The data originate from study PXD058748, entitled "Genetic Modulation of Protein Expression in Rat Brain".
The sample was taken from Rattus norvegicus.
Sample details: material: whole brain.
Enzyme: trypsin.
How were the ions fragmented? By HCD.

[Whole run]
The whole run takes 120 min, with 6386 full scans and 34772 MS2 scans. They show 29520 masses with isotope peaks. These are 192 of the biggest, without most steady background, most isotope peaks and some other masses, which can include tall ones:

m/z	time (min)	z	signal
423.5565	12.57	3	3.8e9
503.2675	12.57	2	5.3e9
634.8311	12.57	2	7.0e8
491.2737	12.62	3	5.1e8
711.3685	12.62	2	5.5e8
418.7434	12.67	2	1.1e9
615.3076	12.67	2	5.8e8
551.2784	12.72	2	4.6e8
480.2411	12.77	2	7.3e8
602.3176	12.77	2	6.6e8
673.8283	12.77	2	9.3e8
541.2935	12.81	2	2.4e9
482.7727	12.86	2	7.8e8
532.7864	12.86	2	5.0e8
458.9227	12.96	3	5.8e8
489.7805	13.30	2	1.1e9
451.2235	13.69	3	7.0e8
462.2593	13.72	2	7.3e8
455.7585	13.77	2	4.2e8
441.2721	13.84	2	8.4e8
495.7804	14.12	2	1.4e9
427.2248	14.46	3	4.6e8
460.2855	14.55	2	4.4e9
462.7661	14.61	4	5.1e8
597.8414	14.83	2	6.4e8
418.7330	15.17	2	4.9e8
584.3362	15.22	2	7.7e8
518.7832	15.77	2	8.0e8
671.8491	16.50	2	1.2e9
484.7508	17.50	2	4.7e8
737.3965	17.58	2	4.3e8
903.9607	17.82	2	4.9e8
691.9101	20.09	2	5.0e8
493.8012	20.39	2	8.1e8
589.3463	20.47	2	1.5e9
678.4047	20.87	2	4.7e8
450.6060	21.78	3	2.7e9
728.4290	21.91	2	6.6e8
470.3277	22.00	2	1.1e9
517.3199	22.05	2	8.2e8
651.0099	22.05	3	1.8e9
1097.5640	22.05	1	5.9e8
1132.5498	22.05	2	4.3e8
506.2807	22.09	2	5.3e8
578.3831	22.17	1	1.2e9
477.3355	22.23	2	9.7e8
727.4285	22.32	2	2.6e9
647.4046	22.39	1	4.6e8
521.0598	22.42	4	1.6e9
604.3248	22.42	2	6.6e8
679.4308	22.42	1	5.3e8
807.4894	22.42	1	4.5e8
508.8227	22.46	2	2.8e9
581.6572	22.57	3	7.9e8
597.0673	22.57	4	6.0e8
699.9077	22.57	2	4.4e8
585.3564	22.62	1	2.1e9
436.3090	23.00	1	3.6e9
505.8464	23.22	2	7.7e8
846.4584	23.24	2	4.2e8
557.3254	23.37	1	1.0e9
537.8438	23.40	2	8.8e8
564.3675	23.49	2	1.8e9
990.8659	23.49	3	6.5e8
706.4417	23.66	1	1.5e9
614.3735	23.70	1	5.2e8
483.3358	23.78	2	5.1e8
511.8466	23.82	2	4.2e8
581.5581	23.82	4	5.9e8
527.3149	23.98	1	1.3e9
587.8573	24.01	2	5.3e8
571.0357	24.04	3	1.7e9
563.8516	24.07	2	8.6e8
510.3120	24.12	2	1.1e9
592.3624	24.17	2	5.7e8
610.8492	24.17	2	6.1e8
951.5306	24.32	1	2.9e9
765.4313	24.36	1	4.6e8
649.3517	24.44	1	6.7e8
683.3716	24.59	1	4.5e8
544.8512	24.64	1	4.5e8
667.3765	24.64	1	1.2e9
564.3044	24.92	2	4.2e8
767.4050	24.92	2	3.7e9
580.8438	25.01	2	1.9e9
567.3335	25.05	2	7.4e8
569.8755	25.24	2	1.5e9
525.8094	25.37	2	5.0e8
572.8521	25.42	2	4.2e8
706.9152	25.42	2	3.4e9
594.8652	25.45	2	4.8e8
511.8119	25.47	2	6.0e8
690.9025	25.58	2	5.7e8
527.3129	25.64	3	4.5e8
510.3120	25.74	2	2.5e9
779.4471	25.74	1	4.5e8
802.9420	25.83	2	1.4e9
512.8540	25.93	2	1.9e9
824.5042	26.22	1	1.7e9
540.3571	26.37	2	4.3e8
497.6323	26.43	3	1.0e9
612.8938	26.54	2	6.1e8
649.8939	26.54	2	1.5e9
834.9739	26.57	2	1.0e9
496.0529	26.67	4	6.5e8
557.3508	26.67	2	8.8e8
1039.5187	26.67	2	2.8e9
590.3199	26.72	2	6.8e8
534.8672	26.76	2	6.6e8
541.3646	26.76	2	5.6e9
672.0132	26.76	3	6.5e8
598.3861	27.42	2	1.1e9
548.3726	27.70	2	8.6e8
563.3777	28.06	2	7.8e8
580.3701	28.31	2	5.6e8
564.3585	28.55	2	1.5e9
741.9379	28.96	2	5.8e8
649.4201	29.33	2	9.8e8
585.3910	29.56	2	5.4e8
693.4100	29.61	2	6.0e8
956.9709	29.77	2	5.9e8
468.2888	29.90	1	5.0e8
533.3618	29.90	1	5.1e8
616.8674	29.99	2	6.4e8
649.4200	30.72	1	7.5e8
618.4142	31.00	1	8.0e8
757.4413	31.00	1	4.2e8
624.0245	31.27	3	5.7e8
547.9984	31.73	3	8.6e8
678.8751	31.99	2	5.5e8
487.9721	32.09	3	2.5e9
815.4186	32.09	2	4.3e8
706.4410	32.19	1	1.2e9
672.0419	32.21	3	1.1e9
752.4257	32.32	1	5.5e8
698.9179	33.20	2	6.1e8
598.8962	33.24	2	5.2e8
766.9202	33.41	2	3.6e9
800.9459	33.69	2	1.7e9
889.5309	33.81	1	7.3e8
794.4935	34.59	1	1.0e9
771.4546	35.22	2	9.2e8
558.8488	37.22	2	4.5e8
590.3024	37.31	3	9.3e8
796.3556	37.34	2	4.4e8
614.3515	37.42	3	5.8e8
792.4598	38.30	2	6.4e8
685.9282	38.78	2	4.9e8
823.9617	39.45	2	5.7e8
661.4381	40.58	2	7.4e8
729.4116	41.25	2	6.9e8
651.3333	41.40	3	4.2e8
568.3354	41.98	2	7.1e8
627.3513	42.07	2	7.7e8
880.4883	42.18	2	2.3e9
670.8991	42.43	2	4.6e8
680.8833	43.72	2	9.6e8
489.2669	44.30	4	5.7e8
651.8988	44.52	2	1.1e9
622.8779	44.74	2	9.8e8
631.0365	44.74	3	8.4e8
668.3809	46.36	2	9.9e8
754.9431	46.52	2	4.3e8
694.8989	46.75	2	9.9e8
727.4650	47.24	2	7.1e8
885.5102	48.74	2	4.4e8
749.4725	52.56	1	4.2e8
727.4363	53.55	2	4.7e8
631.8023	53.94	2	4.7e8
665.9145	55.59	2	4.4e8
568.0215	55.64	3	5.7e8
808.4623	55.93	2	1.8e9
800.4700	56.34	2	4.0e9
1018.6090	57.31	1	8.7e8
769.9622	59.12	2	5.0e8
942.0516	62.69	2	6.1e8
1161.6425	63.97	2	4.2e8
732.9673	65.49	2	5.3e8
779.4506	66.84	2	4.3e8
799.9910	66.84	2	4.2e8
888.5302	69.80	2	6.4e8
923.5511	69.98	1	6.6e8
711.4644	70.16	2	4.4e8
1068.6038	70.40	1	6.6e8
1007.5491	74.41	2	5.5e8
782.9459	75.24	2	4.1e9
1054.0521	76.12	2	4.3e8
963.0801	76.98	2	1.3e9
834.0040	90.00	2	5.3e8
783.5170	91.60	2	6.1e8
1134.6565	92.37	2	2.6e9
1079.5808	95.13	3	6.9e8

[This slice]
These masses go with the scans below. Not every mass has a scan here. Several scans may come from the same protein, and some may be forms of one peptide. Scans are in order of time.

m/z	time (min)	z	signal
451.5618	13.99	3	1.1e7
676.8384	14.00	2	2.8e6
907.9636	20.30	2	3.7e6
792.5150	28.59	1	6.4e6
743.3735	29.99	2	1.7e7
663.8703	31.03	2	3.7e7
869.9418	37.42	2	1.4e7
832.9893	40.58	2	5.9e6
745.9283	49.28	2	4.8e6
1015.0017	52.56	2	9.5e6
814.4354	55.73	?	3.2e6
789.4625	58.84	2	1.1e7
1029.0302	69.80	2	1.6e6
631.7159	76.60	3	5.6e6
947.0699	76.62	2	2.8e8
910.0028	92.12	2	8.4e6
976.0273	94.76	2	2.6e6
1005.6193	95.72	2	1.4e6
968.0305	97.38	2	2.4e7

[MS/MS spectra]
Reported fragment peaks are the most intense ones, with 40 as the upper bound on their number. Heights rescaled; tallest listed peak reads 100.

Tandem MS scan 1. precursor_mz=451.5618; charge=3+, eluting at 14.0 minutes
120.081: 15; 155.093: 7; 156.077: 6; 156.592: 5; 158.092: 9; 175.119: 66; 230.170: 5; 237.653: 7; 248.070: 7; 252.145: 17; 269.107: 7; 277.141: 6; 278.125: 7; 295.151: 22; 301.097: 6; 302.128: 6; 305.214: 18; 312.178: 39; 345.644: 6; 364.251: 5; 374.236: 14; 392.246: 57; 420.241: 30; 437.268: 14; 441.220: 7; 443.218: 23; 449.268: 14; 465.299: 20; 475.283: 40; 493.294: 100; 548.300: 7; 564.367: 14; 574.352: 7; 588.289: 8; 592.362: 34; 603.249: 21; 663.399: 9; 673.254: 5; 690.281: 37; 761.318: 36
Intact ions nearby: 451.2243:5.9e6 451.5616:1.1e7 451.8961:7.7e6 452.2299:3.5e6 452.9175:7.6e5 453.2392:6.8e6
Proposed sequence: (+304.21)-STVASC(+57.02)MHR (0.99)
Fragment assignments: 493.294 (b2) | 175.119 (y1) | 392.246 (b1) | 475.283 (b2-H2O) | 312.178 (y2) | 690.281 (y5) | 761.318 (y6) | 592.362 (b3) | 443.218 (y3) | 295.151 (y2-NH3) | 603.249 (y4) | 465.299 (a2) | 305.214 (whole tag) | 564.367 (a3) | 158.092 (y1-NH3) | 663.399 (b4) | 269.107 (MH internal) | 248.070 (SC(+57.02) internal) | 574.352 (b3-H2O) | 302.128 (y4(2+)) | 345.644 (y5(2+)) | 364.251 (a1) | 673.254 (y5-NH3) | 156.592 (y2(2+))

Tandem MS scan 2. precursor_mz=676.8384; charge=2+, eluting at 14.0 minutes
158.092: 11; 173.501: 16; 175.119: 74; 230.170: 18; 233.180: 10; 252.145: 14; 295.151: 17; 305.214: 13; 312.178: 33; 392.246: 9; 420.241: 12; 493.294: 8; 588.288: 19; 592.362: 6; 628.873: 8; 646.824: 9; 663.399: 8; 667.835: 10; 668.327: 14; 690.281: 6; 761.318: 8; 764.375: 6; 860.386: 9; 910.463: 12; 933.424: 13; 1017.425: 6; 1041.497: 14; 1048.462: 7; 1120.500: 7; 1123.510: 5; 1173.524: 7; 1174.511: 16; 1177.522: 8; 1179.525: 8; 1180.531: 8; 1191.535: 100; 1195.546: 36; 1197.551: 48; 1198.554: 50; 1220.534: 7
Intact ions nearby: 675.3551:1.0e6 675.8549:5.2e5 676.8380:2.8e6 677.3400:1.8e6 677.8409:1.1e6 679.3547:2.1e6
The same neutral mass as scan 1, at another charge and at about the same time. Recurring here: scan 1's b1, b2, b3, b4, y1, y2, y5 and y6.
Proposed sequence: (+304.21)-STVASC(+57.02)MHR (0.99)
Fragment assignments: 175.119 (y1) | 312.178 (y2) | 295.151 (y2-NH3) | 1041.497 (b7) | 668.327 (p-NH3(2+)) | 305.214 (whole tag) | 910.463 (b6) | 158.092 (y1-NH3) | 667.835 (p-H2O(2+)) | 860.386 (y7) | 392.246 (b1) | 493.294 (b2) | 663.399 (b4) | 761.318 (y6) | 592.362 (b3) | 690.281 (y5)

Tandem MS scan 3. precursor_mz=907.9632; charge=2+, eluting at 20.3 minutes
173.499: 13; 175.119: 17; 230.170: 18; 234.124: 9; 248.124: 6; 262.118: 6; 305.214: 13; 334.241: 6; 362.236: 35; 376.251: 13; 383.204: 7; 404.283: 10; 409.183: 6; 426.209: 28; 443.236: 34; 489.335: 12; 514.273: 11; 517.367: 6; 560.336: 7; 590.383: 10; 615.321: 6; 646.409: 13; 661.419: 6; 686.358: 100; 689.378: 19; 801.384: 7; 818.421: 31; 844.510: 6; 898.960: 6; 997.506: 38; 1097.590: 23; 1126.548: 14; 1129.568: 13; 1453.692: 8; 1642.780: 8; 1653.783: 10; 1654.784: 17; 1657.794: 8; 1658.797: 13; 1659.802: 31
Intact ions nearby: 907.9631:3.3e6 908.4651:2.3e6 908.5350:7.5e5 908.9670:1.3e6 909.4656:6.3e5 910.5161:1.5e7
Proposed sequence: (+304.21)-GPTEEPVDATAPGNR (0.99)
Fragment assignments: 686.358 (y7) | 997.506 (y10) | 362.236 (b1) | 443.236 (y4) | 818.421 (b5) | 426.209 (y4-NH3) | 689.378 (b4) | 175.119 (y1) | 1126.548 (y11) | 305.214 (whole tag) | 1129.568 (b8) | 514.273 (y5) | 1453.692 (y14) | 801.384 (y8) | 560.336 (b3) | 898.960 (p-H2O(2+)) | 615.321 (y6) | 334.241 (a1)

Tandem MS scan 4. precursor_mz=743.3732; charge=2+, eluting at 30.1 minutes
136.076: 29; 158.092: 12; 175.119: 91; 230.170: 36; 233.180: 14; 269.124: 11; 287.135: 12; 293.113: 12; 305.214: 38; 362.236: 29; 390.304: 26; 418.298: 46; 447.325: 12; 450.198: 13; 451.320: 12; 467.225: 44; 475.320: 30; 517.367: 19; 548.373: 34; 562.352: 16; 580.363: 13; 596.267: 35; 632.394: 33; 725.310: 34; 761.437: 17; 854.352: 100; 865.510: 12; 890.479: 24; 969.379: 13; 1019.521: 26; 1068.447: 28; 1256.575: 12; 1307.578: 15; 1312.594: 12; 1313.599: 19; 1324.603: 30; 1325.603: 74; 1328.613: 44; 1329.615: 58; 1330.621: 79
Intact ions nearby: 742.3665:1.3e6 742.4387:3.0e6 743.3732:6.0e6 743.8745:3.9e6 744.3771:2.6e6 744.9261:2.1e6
Proposed sequence: (+304.21)-IVDEEEYER (0.99)
Fragment assignments: 854.352 (y6) | 175.119 (y1) | 418.298 (b1) | 467.225 (y3) | 305.214 (whole tag) | 596.267 (y4) | 725.310 (y5) | 632.394 (b3) | 136.076 (Imm-Y) | 1068.447 (y8) | 390.304 (a1) | 1019.521 (b6) | 890.479 (b5) | 517.367 (b2) | 761.437 (b4) | 969.379 (y7) | 450.198 (y3-NH3) | 158.092 (y1-NH3) | 293.113 (EY internal) | 287.135 (y2-NH3)

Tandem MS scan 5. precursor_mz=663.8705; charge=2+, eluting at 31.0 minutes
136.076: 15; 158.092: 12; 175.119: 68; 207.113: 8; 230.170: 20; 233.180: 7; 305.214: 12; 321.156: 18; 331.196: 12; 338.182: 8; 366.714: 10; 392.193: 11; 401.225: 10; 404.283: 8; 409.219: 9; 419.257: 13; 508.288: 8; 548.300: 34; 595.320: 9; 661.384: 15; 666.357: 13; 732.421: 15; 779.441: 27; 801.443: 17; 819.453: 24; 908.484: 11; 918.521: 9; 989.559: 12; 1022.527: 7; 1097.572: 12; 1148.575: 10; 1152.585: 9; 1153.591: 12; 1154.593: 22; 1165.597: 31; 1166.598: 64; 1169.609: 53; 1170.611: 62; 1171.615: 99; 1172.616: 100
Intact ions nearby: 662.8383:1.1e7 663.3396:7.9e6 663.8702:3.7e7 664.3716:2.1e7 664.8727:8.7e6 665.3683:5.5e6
Proposed sequence: (+304.21)-NEIASVAYR (0.99)
Fragment assignments: 175.119 (y1) | 548.300 (b2) | 779.441 (y7) | 819.453 (b5) | 321.156 (y2-NH3) | 801.443 (b5-H2O) | 136.076 (Imm-Y) | 661.384 (b3) | 732.421 (b4) | 666.357 (y6) | 419.257 (b1) | 158.092 (y1-NH3) | 989.559 (b7) | 305.214 (whole tag) | 392.193 (y3-NH3) | 908.484 (y8) | 918.521 (b6) | 595.320 (y5) | 409.219 (y3) | 508.288 (y4) | 338.182 (y2)

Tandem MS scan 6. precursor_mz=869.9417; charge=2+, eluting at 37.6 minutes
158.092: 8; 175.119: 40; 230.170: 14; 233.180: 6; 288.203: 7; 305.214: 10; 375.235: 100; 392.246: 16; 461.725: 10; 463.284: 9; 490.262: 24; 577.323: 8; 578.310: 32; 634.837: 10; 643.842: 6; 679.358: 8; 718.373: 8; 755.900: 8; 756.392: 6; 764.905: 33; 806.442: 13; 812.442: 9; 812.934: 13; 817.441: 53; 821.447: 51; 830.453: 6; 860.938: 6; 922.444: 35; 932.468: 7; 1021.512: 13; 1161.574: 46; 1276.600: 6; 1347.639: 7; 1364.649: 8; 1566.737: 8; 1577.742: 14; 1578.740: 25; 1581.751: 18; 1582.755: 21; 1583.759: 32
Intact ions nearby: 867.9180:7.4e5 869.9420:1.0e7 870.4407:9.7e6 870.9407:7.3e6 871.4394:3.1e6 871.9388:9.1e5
Proposed sequence: (+304.21)-SADTQDVVEDSLR (0.99)
Fragment assignments: 375.235 (y3) | 817.441 (y7) | 1161.574 (y10) | 175.119 (y1) | 922.444 (b6) | 578.310 (b3) | 490.262 (y4) | 392.246 (b1) | 1021.512 (b7) | 305.214 (whole tag) | 463.284 (b2) | 158.092 (y1-NH3) | 1364.649 (b10) | 679.358 (b4) | 718.373 (y6) | 932.468 (y8) | 1347.639 (y12) | 288.203 (y2) | 860.938 (p-H2O(2+)) | 1276.600 (y11)

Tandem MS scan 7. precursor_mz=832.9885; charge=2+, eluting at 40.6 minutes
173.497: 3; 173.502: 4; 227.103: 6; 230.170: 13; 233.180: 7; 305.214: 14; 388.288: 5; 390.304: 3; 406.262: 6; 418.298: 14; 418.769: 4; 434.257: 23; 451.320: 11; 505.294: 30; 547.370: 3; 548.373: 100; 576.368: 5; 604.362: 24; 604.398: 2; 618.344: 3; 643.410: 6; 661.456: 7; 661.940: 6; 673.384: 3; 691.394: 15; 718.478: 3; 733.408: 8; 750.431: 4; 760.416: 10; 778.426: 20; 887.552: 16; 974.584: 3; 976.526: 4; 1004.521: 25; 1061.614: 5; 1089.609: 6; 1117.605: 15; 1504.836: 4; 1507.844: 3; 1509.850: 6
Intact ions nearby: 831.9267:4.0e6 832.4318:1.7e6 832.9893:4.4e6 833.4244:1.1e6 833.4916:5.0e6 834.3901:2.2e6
Proposed sequence: (+304.21)-EAVSSPEIPK(+304.21) (0.99)
Fragment assignments: 548.373 (y2) | 505.294 (b2) | 1004.521 (b7) | 604.362 (b3) | 434.257 (b1) | 778.426 (b5) | 887.552 (y5) | 1117.605 (b8) | 691.394 (b4) | 305.214 (whole tag) | 451.320 (y1) | 760.416 (b5-H2O) | 661.456 (y3) | 406.262 (a1) | 1089.609 (a8) | 227.103 (PE internal) | 576.368 (a3) | 1061.614 (y7) | 976.526 (a7) | 750.431 (a5) | 974.584 (y6) | 673.384 (b4-H2O)

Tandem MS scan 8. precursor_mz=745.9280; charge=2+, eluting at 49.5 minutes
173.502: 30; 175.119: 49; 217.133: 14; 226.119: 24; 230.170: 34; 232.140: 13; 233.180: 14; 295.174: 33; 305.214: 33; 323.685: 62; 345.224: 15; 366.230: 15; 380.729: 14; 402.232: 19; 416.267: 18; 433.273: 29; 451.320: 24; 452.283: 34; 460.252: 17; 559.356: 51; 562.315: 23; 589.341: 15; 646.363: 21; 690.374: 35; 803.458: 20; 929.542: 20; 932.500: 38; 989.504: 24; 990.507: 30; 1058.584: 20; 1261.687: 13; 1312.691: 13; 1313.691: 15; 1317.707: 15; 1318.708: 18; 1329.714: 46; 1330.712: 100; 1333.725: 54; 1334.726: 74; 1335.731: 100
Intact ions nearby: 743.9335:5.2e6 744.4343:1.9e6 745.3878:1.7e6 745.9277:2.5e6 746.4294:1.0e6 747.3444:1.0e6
Proposed sequence: (+304.21)-QEQLELTLGR (0.99)
Fragment assignments: 559.356 (y5) | 175.119 (y1) | 932.500 (b5) | 690.374 (b3) | 305.214 (whole tag) | 433.273 (b1) | 562.315 (b2) | 803.458 (b4) | 1058.584 (y9) | 929.542 (y8) | 345.224 (y3) | 232.140 (y2)

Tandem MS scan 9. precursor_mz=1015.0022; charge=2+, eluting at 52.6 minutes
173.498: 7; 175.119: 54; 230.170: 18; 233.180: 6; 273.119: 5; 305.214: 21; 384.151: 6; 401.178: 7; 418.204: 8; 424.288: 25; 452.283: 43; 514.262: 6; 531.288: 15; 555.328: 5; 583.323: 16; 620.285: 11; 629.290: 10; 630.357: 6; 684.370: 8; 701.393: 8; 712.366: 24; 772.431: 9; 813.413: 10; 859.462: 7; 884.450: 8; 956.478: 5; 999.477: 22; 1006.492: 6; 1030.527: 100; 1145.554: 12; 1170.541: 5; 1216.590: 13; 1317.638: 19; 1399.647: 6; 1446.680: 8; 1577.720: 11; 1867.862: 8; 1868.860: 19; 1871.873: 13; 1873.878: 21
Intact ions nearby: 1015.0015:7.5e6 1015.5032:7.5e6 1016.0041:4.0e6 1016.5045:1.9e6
Proposed sequence: (+304.21)-FMETADGNSAAVLQDR (0.99)
Fragment assignments: 1030.527 (y10) | 175.119 (y1) | 452.283 (b1) | 424.288 (a1) | 712.366 (b3) | 999.477 (b6) | 305.214 (whole tag) | 1317.638 (y13) | 583.323 (b2) | 531.288 (y4) | 1216.590 (y12) | 1145.554 (y11) | 1577.720 (y15) | 813.413 (b4) | 772.431 (y7) | 884.450 (b5) | 418.204 (y3) | 701.393 (y6) | 684.370 (a3) | 1446.680 (y14) | 859.462 (y8) | 401.178 (y3-NH3) | 630.357 (y5) | 1399.647 (b11) | 1006.492 (p-NH3(2+)) | 514.262 (y4-NH3) | 555.328 (a2) | 273.119 (y2-NH3) | 1170.541 (b8) | 956.478 (y9-NH3)

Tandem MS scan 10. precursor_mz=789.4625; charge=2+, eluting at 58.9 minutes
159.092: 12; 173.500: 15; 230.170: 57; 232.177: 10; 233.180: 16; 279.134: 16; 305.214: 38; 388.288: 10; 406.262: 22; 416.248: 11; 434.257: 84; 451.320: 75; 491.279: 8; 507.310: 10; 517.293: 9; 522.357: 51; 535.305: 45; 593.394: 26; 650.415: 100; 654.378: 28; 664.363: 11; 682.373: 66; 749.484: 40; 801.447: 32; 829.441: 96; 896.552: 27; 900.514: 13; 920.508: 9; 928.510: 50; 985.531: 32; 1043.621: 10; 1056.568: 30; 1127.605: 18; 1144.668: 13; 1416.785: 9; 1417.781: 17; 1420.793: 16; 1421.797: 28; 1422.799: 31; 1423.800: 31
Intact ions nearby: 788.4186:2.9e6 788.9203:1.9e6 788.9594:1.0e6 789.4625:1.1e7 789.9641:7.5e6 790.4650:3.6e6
Proposed sequence: (+304.21)-ETFFVGAAK(+304.21) (0.99)
Fragment assignments: 650.415 (y4) | 829.441 (b4) | 434.257 (b1) | 451.320 (y1) | 682.373 (b3) | 522.357 (y2) | 928.510 (b5) | 535.305 (b2) | 749.484 (y5) | 305.214 (whole tag) | 801.447 (a4) | 985.531 (b6) | 1056.568 (b7) | 654.378 (a3) | 896.552 (y6) | 593.394 (y3) | 406.262 (a1) | 1127.605 (b8) | 900.514 (a5) | 1144.668 (y8) | 664.363 (b3-H2O) | 507.310 (a2) | 1043.621 (y7) | 517.293 (b2-H2O)

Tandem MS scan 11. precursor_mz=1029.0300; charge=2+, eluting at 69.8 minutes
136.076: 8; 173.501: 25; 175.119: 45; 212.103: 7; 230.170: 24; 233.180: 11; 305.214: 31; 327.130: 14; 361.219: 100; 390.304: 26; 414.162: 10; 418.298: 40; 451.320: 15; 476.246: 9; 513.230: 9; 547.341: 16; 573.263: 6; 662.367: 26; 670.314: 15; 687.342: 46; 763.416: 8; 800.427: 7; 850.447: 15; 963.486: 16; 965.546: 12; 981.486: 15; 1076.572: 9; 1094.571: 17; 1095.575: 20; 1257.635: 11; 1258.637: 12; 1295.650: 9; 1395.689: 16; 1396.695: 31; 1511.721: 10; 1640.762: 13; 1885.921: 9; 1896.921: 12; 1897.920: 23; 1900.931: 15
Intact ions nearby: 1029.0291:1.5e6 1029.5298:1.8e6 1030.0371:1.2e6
Proposed sequence: (+304.21)-IEDTSMIYIPNDSVR (0.99)
Fragment assignments: 361.219 (y3) | 687.342 (y6) | 175.119 (y1) | 418.298 (b1) | 305.214 (whole tag) | 662.367 (b3) | 390.304 (a1) | 1095.575 (b7 isotope) | 1094.571 (b7) | 963.486 (y8) | 547.341 (b2) | 1395.689 (y12) | 981.486 (b6) | 850.447 (b5) | 670.314 (y6-NH3) | 327.130 (PND internal) | 1258.637 (b8 isotope) | 1257.635 (b8) | 414.162 (PNDS internal) | 1076.572 (y9) | 476.246 (y4) | 513.230 (PNDSV internal) | 136.076 (Imm-Y) | 763.416 (b4) | 800.427 (y7) | 212.103 (PN internal) | 573.263 (y5-NH3)

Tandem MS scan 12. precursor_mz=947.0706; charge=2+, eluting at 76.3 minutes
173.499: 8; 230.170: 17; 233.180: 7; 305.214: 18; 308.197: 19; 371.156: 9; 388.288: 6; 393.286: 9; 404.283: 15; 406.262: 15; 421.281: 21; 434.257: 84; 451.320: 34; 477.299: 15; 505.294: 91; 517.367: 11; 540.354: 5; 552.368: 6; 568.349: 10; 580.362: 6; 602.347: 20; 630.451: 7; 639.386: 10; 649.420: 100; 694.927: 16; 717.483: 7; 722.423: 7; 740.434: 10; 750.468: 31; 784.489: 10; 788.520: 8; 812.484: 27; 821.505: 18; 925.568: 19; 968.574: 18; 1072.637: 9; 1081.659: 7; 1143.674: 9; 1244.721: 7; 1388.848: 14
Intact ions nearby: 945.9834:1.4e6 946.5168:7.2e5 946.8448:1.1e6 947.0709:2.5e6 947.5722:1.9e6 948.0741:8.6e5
Proposed sequence: (+304.21)-EAPPIIFATPTK(+304.21) (0.99)
Fragment assignments: 649.420 (y3) | 505.294 (b2) | 434.257 (b1) | 451.320 (y1) | 750.468 (y4) | 812.484 (b5) | 421.281 (PPII internal) | 602.347 (b3) | 308.197 (PPI internal) | 925.568 (b6) | 821.505 (y5) | 305.214 (whole tag) | 968.574 (y6) | 694.927 (y10(2+)) | 477.299 (a2) | 406.262 (a1) | 1388.848 (y10) | 639.386 (PPIIFA internal) | 784.489 (a5) | 568.349 (PPIIF internal) | 1143.674 (b8) | 1072.637 (b7) | 1244.721 (b9) | 1081.659 (y7) | 552.368 (y2)

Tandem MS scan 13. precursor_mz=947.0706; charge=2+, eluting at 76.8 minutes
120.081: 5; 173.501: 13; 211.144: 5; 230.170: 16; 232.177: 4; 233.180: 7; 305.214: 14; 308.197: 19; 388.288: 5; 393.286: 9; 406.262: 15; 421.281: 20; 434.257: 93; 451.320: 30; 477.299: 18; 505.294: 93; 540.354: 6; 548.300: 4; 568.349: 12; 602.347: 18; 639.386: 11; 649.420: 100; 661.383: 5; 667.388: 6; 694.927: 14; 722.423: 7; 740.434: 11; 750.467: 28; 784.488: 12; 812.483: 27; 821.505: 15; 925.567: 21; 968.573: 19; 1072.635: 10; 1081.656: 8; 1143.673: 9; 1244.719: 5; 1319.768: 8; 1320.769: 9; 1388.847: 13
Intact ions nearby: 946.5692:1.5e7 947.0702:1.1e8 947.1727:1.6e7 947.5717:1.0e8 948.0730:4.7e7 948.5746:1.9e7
The same precursor as scan 12 and at about the same time. Shared peaks include scan 12's y1, y3, y4, y5, y6, y7, y10 and y10(2+).
Proposed sequence: (+304.21)-EAPPIIFATPTK(+304.21) (0.99)
Fragment assignments: 649.420 (y3) | 434.257 (b1) | 505.294 (b2) | 451.320 (y1) | 750.467 (y4) | 812.483 (b5) | 925.567 (b6) | 421.281 (PPII internal) | 308.197 (PPI internal) | 968.573 (y6) | 477.299 (a2) | 602.347 (b3) | 821.505 (y5) | 406.262 (a1) | 305.214 (whole tag) | 694.927 (y10(2+)) | 1388.847 (y10) | 784.488 (a5) | 568.349 (PPIIF internal) | 639.386 (PPIIFA internal) | 1072.635 (b7) | 1143.673 (b8) | 1081.656 (y7) | 1244.719 (b9) | 120.081 (Imm-F) | 211.144 (PI internal)

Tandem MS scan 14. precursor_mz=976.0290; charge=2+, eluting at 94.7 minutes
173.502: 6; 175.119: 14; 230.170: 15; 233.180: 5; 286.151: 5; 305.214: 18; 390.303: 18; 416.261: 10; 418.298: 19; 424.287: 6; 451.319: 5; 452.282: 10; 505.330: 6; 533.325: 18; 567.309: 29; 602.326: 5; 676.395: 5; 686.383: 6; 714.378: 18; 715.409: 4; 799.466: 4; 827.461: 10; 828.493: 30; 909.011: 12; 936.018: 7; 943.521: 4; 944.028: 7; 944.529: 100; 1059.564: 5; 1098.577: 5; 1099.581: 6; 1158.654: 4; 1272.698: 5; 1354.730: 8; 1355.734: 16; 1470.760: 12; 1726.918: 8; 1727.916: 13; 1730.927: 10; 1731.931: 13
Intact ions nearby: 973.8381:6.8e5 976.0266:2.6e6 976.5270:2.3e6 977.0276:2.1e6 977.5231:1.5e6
Proposed sequence: (+304.21)-IDM(+15.99)NLTDLLGELQR (0.99)
Fragment assignments: 828.493 (y7) | 418.298 (b1) | 305.214 (whole tag) | 390.303 (a1) | 533.325 (b2) | 175.119 (y1) | 416.261 (y3) | 1354.730 (y12-CH4SO) | 944.028 (p-CH4SO(2+)) | 505.330 (a2) | 1059.564 (b7-CH4SO) | 602.326 (y5) | 286.151 (y2-NH3) | 943.521 (y8) | 715.409 (y6)

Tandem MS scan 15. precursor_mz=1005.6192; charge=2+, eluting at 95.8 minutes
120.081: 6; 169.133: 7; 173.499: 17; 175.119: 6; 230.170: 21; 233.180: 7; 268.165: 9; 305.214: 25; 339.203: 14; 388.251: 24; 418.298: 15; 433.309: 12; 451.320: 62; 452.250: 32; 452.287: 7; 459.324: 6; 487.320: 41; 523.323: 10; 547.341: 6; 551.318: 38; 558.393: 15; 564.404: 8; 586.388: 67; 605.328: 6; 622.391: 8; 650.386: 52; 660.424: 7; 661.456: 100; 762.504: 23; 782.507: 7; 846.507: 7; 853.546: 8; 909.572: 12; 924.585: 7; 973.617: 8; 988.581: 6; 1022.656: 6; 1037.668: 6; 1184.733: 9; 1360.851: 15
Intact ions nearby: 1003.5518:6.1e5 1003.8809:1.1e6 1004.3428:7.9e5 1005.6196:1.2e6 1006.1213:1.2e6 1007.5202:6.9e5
Proposed sequence: (+304.21)-M(+15.99)VVPVAALFTPLK(+304.21) (0.99)
Fragment assignments: 661.456 (y3) | 586.388 (b3-CH4SO) | 451.320 (y1) | 650.386 (b3) | 487.320 (b2-CH4SO) | 551.318 (b2) | 452.250 (b1) | 305.214 (whole tag) | 762.504 (y4) | 1360.851 (y10) | 339.203 (PVAA internal) | 433.309 (y1-H2O) | 909.572 (y5) | 523.323 (a2) | 268.165 (PVA internal) | 1184.733 (b9-CH4SO) | 622.391 (a3) | 973.617 (p-CH4SO(2+)) | 853.546 (b6-CH4SO) | 564.404 (y2) | 452.287 (PVAAL internal) | 782.507 (b5-CH4SO) | 846.507 (b5) | 924.585 (b7-CH4SO) | 1037.668 (b8-CH4SO) | 1022.656 (y6) | 120.081 (Imm-F) | 988.581 (b7)

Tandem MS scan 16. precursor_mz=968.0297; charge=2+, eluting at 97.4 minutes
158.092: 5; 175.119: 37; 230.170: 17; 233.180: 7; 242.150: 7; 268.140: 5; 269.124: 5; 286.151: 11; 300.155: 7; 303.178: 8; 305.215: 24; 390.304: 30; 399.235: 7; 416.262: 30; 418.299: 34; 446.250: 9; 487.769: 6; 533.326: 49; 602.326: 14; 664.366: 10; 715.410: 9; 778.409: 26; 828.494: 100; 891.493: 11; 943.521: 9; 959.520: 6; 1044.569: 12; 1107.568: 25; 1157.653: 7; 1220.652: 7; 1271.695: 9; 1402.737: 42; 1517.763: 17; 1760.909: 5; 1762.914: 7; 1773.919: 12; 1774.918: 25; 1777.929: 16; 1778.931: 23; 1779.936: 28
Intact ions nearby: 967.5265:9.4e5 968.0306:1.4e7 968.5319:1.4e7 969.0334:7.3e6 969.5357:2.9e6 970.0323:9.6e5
Against scan 14, this peptide measures about 16.00 Da lighter. Recurring here: scan 14's b1, b2, y1, y3, y5, y6, y7 and y8.
Proposed sequence: (+304.21)-IDMNLTDLLGELQR (0.99)
Fragment assignments: 828.494 (y7) | 533.326 (b2) | 1402.737 (y12) | 175.119 (y1) | 418.299 (b1) | 416.262 (y3) | 390.304 (a1) | 778.409 (b4) | 1107.568 (b7) | 305.215 (whole tag) | 1517.763 (y13) | 602.326 (y5) | 1044.569 (y9) | 891.493 (b5) | 286.151 (y2-NH3) | 664.366 (b3) | 715.410 (y6) | 943.521 (y8) | 1271.695 (y11) | 303.178 (y2) | 300.155 (LGE internal) | 1220.652 (b8) | 242.150 (LQ internal) | 1157.653 (y10) | 399.235 (y3-NH3) | 959.520 (p-NH3(2+)) | 158.092 (y1-NH3)

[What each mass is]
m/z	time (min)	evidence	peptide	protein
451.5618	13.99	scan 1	(+304.21)-STVASC(+57.02)MHR	Camk2a
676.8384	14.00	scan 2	(+304.21)-STVASC(+57.02)MHR	Camk2a
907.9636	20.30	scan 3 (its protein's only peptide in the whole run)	(+304.21)-GPTEEPVDATAPGNR	Sdhaf1 (rests on one peptide)
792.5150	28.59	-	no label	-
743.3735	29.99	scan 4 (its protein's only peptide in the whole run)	(+304.21)-IVDEEEYER	Slc8a3 (rests on one peptide)
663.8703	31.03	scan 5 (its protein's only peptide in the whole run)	(+304.21)-NEIASVAYR	Eif3d (rests on one peptide)
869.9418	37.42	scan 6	(+304.21)-SADTQDVVEDSLR	Tmx4
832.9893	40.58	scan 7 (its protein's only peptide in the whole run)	(+304.21)-EAVSSPEIPK(+304.21)	Camta1 (rests on one peptide)
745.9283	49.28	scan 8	(+304.21)-QEQLELTLGR	Macf1
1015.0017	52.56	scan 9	(+304.21)-FMETADGNSAAVLQDR	Macf1
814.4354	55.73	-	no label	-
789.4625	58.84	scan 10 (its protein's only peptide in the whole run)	(+304.21)-ETFFVGAAK(+304.21)	Faim (rests on one peptide)
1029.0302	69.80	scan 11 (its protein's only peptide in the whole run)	(+304.21)-IEDTSMIYIPNDSVR	Fig4 (rests on one peptide)
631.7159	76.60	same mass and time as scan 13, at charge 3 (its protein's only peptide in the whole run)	(+304.21)-EAPPIIFATPTK(+304.21)	Cytochrome c oxidase subunit 7A2-like, mitochondrial (A6H9M3) (rests on one peptide)
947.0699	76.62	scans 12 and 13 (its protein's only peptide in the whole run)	(+304.21)-EAPPIIFATPTK(+304.21)	Cytochrome c oxidase subunit 7A2-like, mitochondrial (A6H9M3) (rests on one peptide)
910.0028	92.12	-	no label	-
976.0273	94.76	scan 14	(+304.21)-IDM(+15.99)NLTDLLGELQR	Sec23a
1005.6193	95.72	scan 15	(+304.21)-M(+15.99)VVPVAALFTPLK(+304.21)	Sec23a
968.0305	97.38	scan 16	(+304.21)-IDMNLTDLLGELQR	Sec23a

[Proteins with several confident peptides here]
- Scans 8 and 9: 2 peptides of Microtubule-actin cross-linking factor 1 (Macf1, D3ZHV2). These scans cover residues 2112-2127 and 3158-3167 of its 5430 residues.
- Scans 14, 15 and 16: 2 peptides of Protein transport protein SEC23 (Sec23a, F7F6X6). These scans cover residues 34-46 and 236-249 of its 765 residues.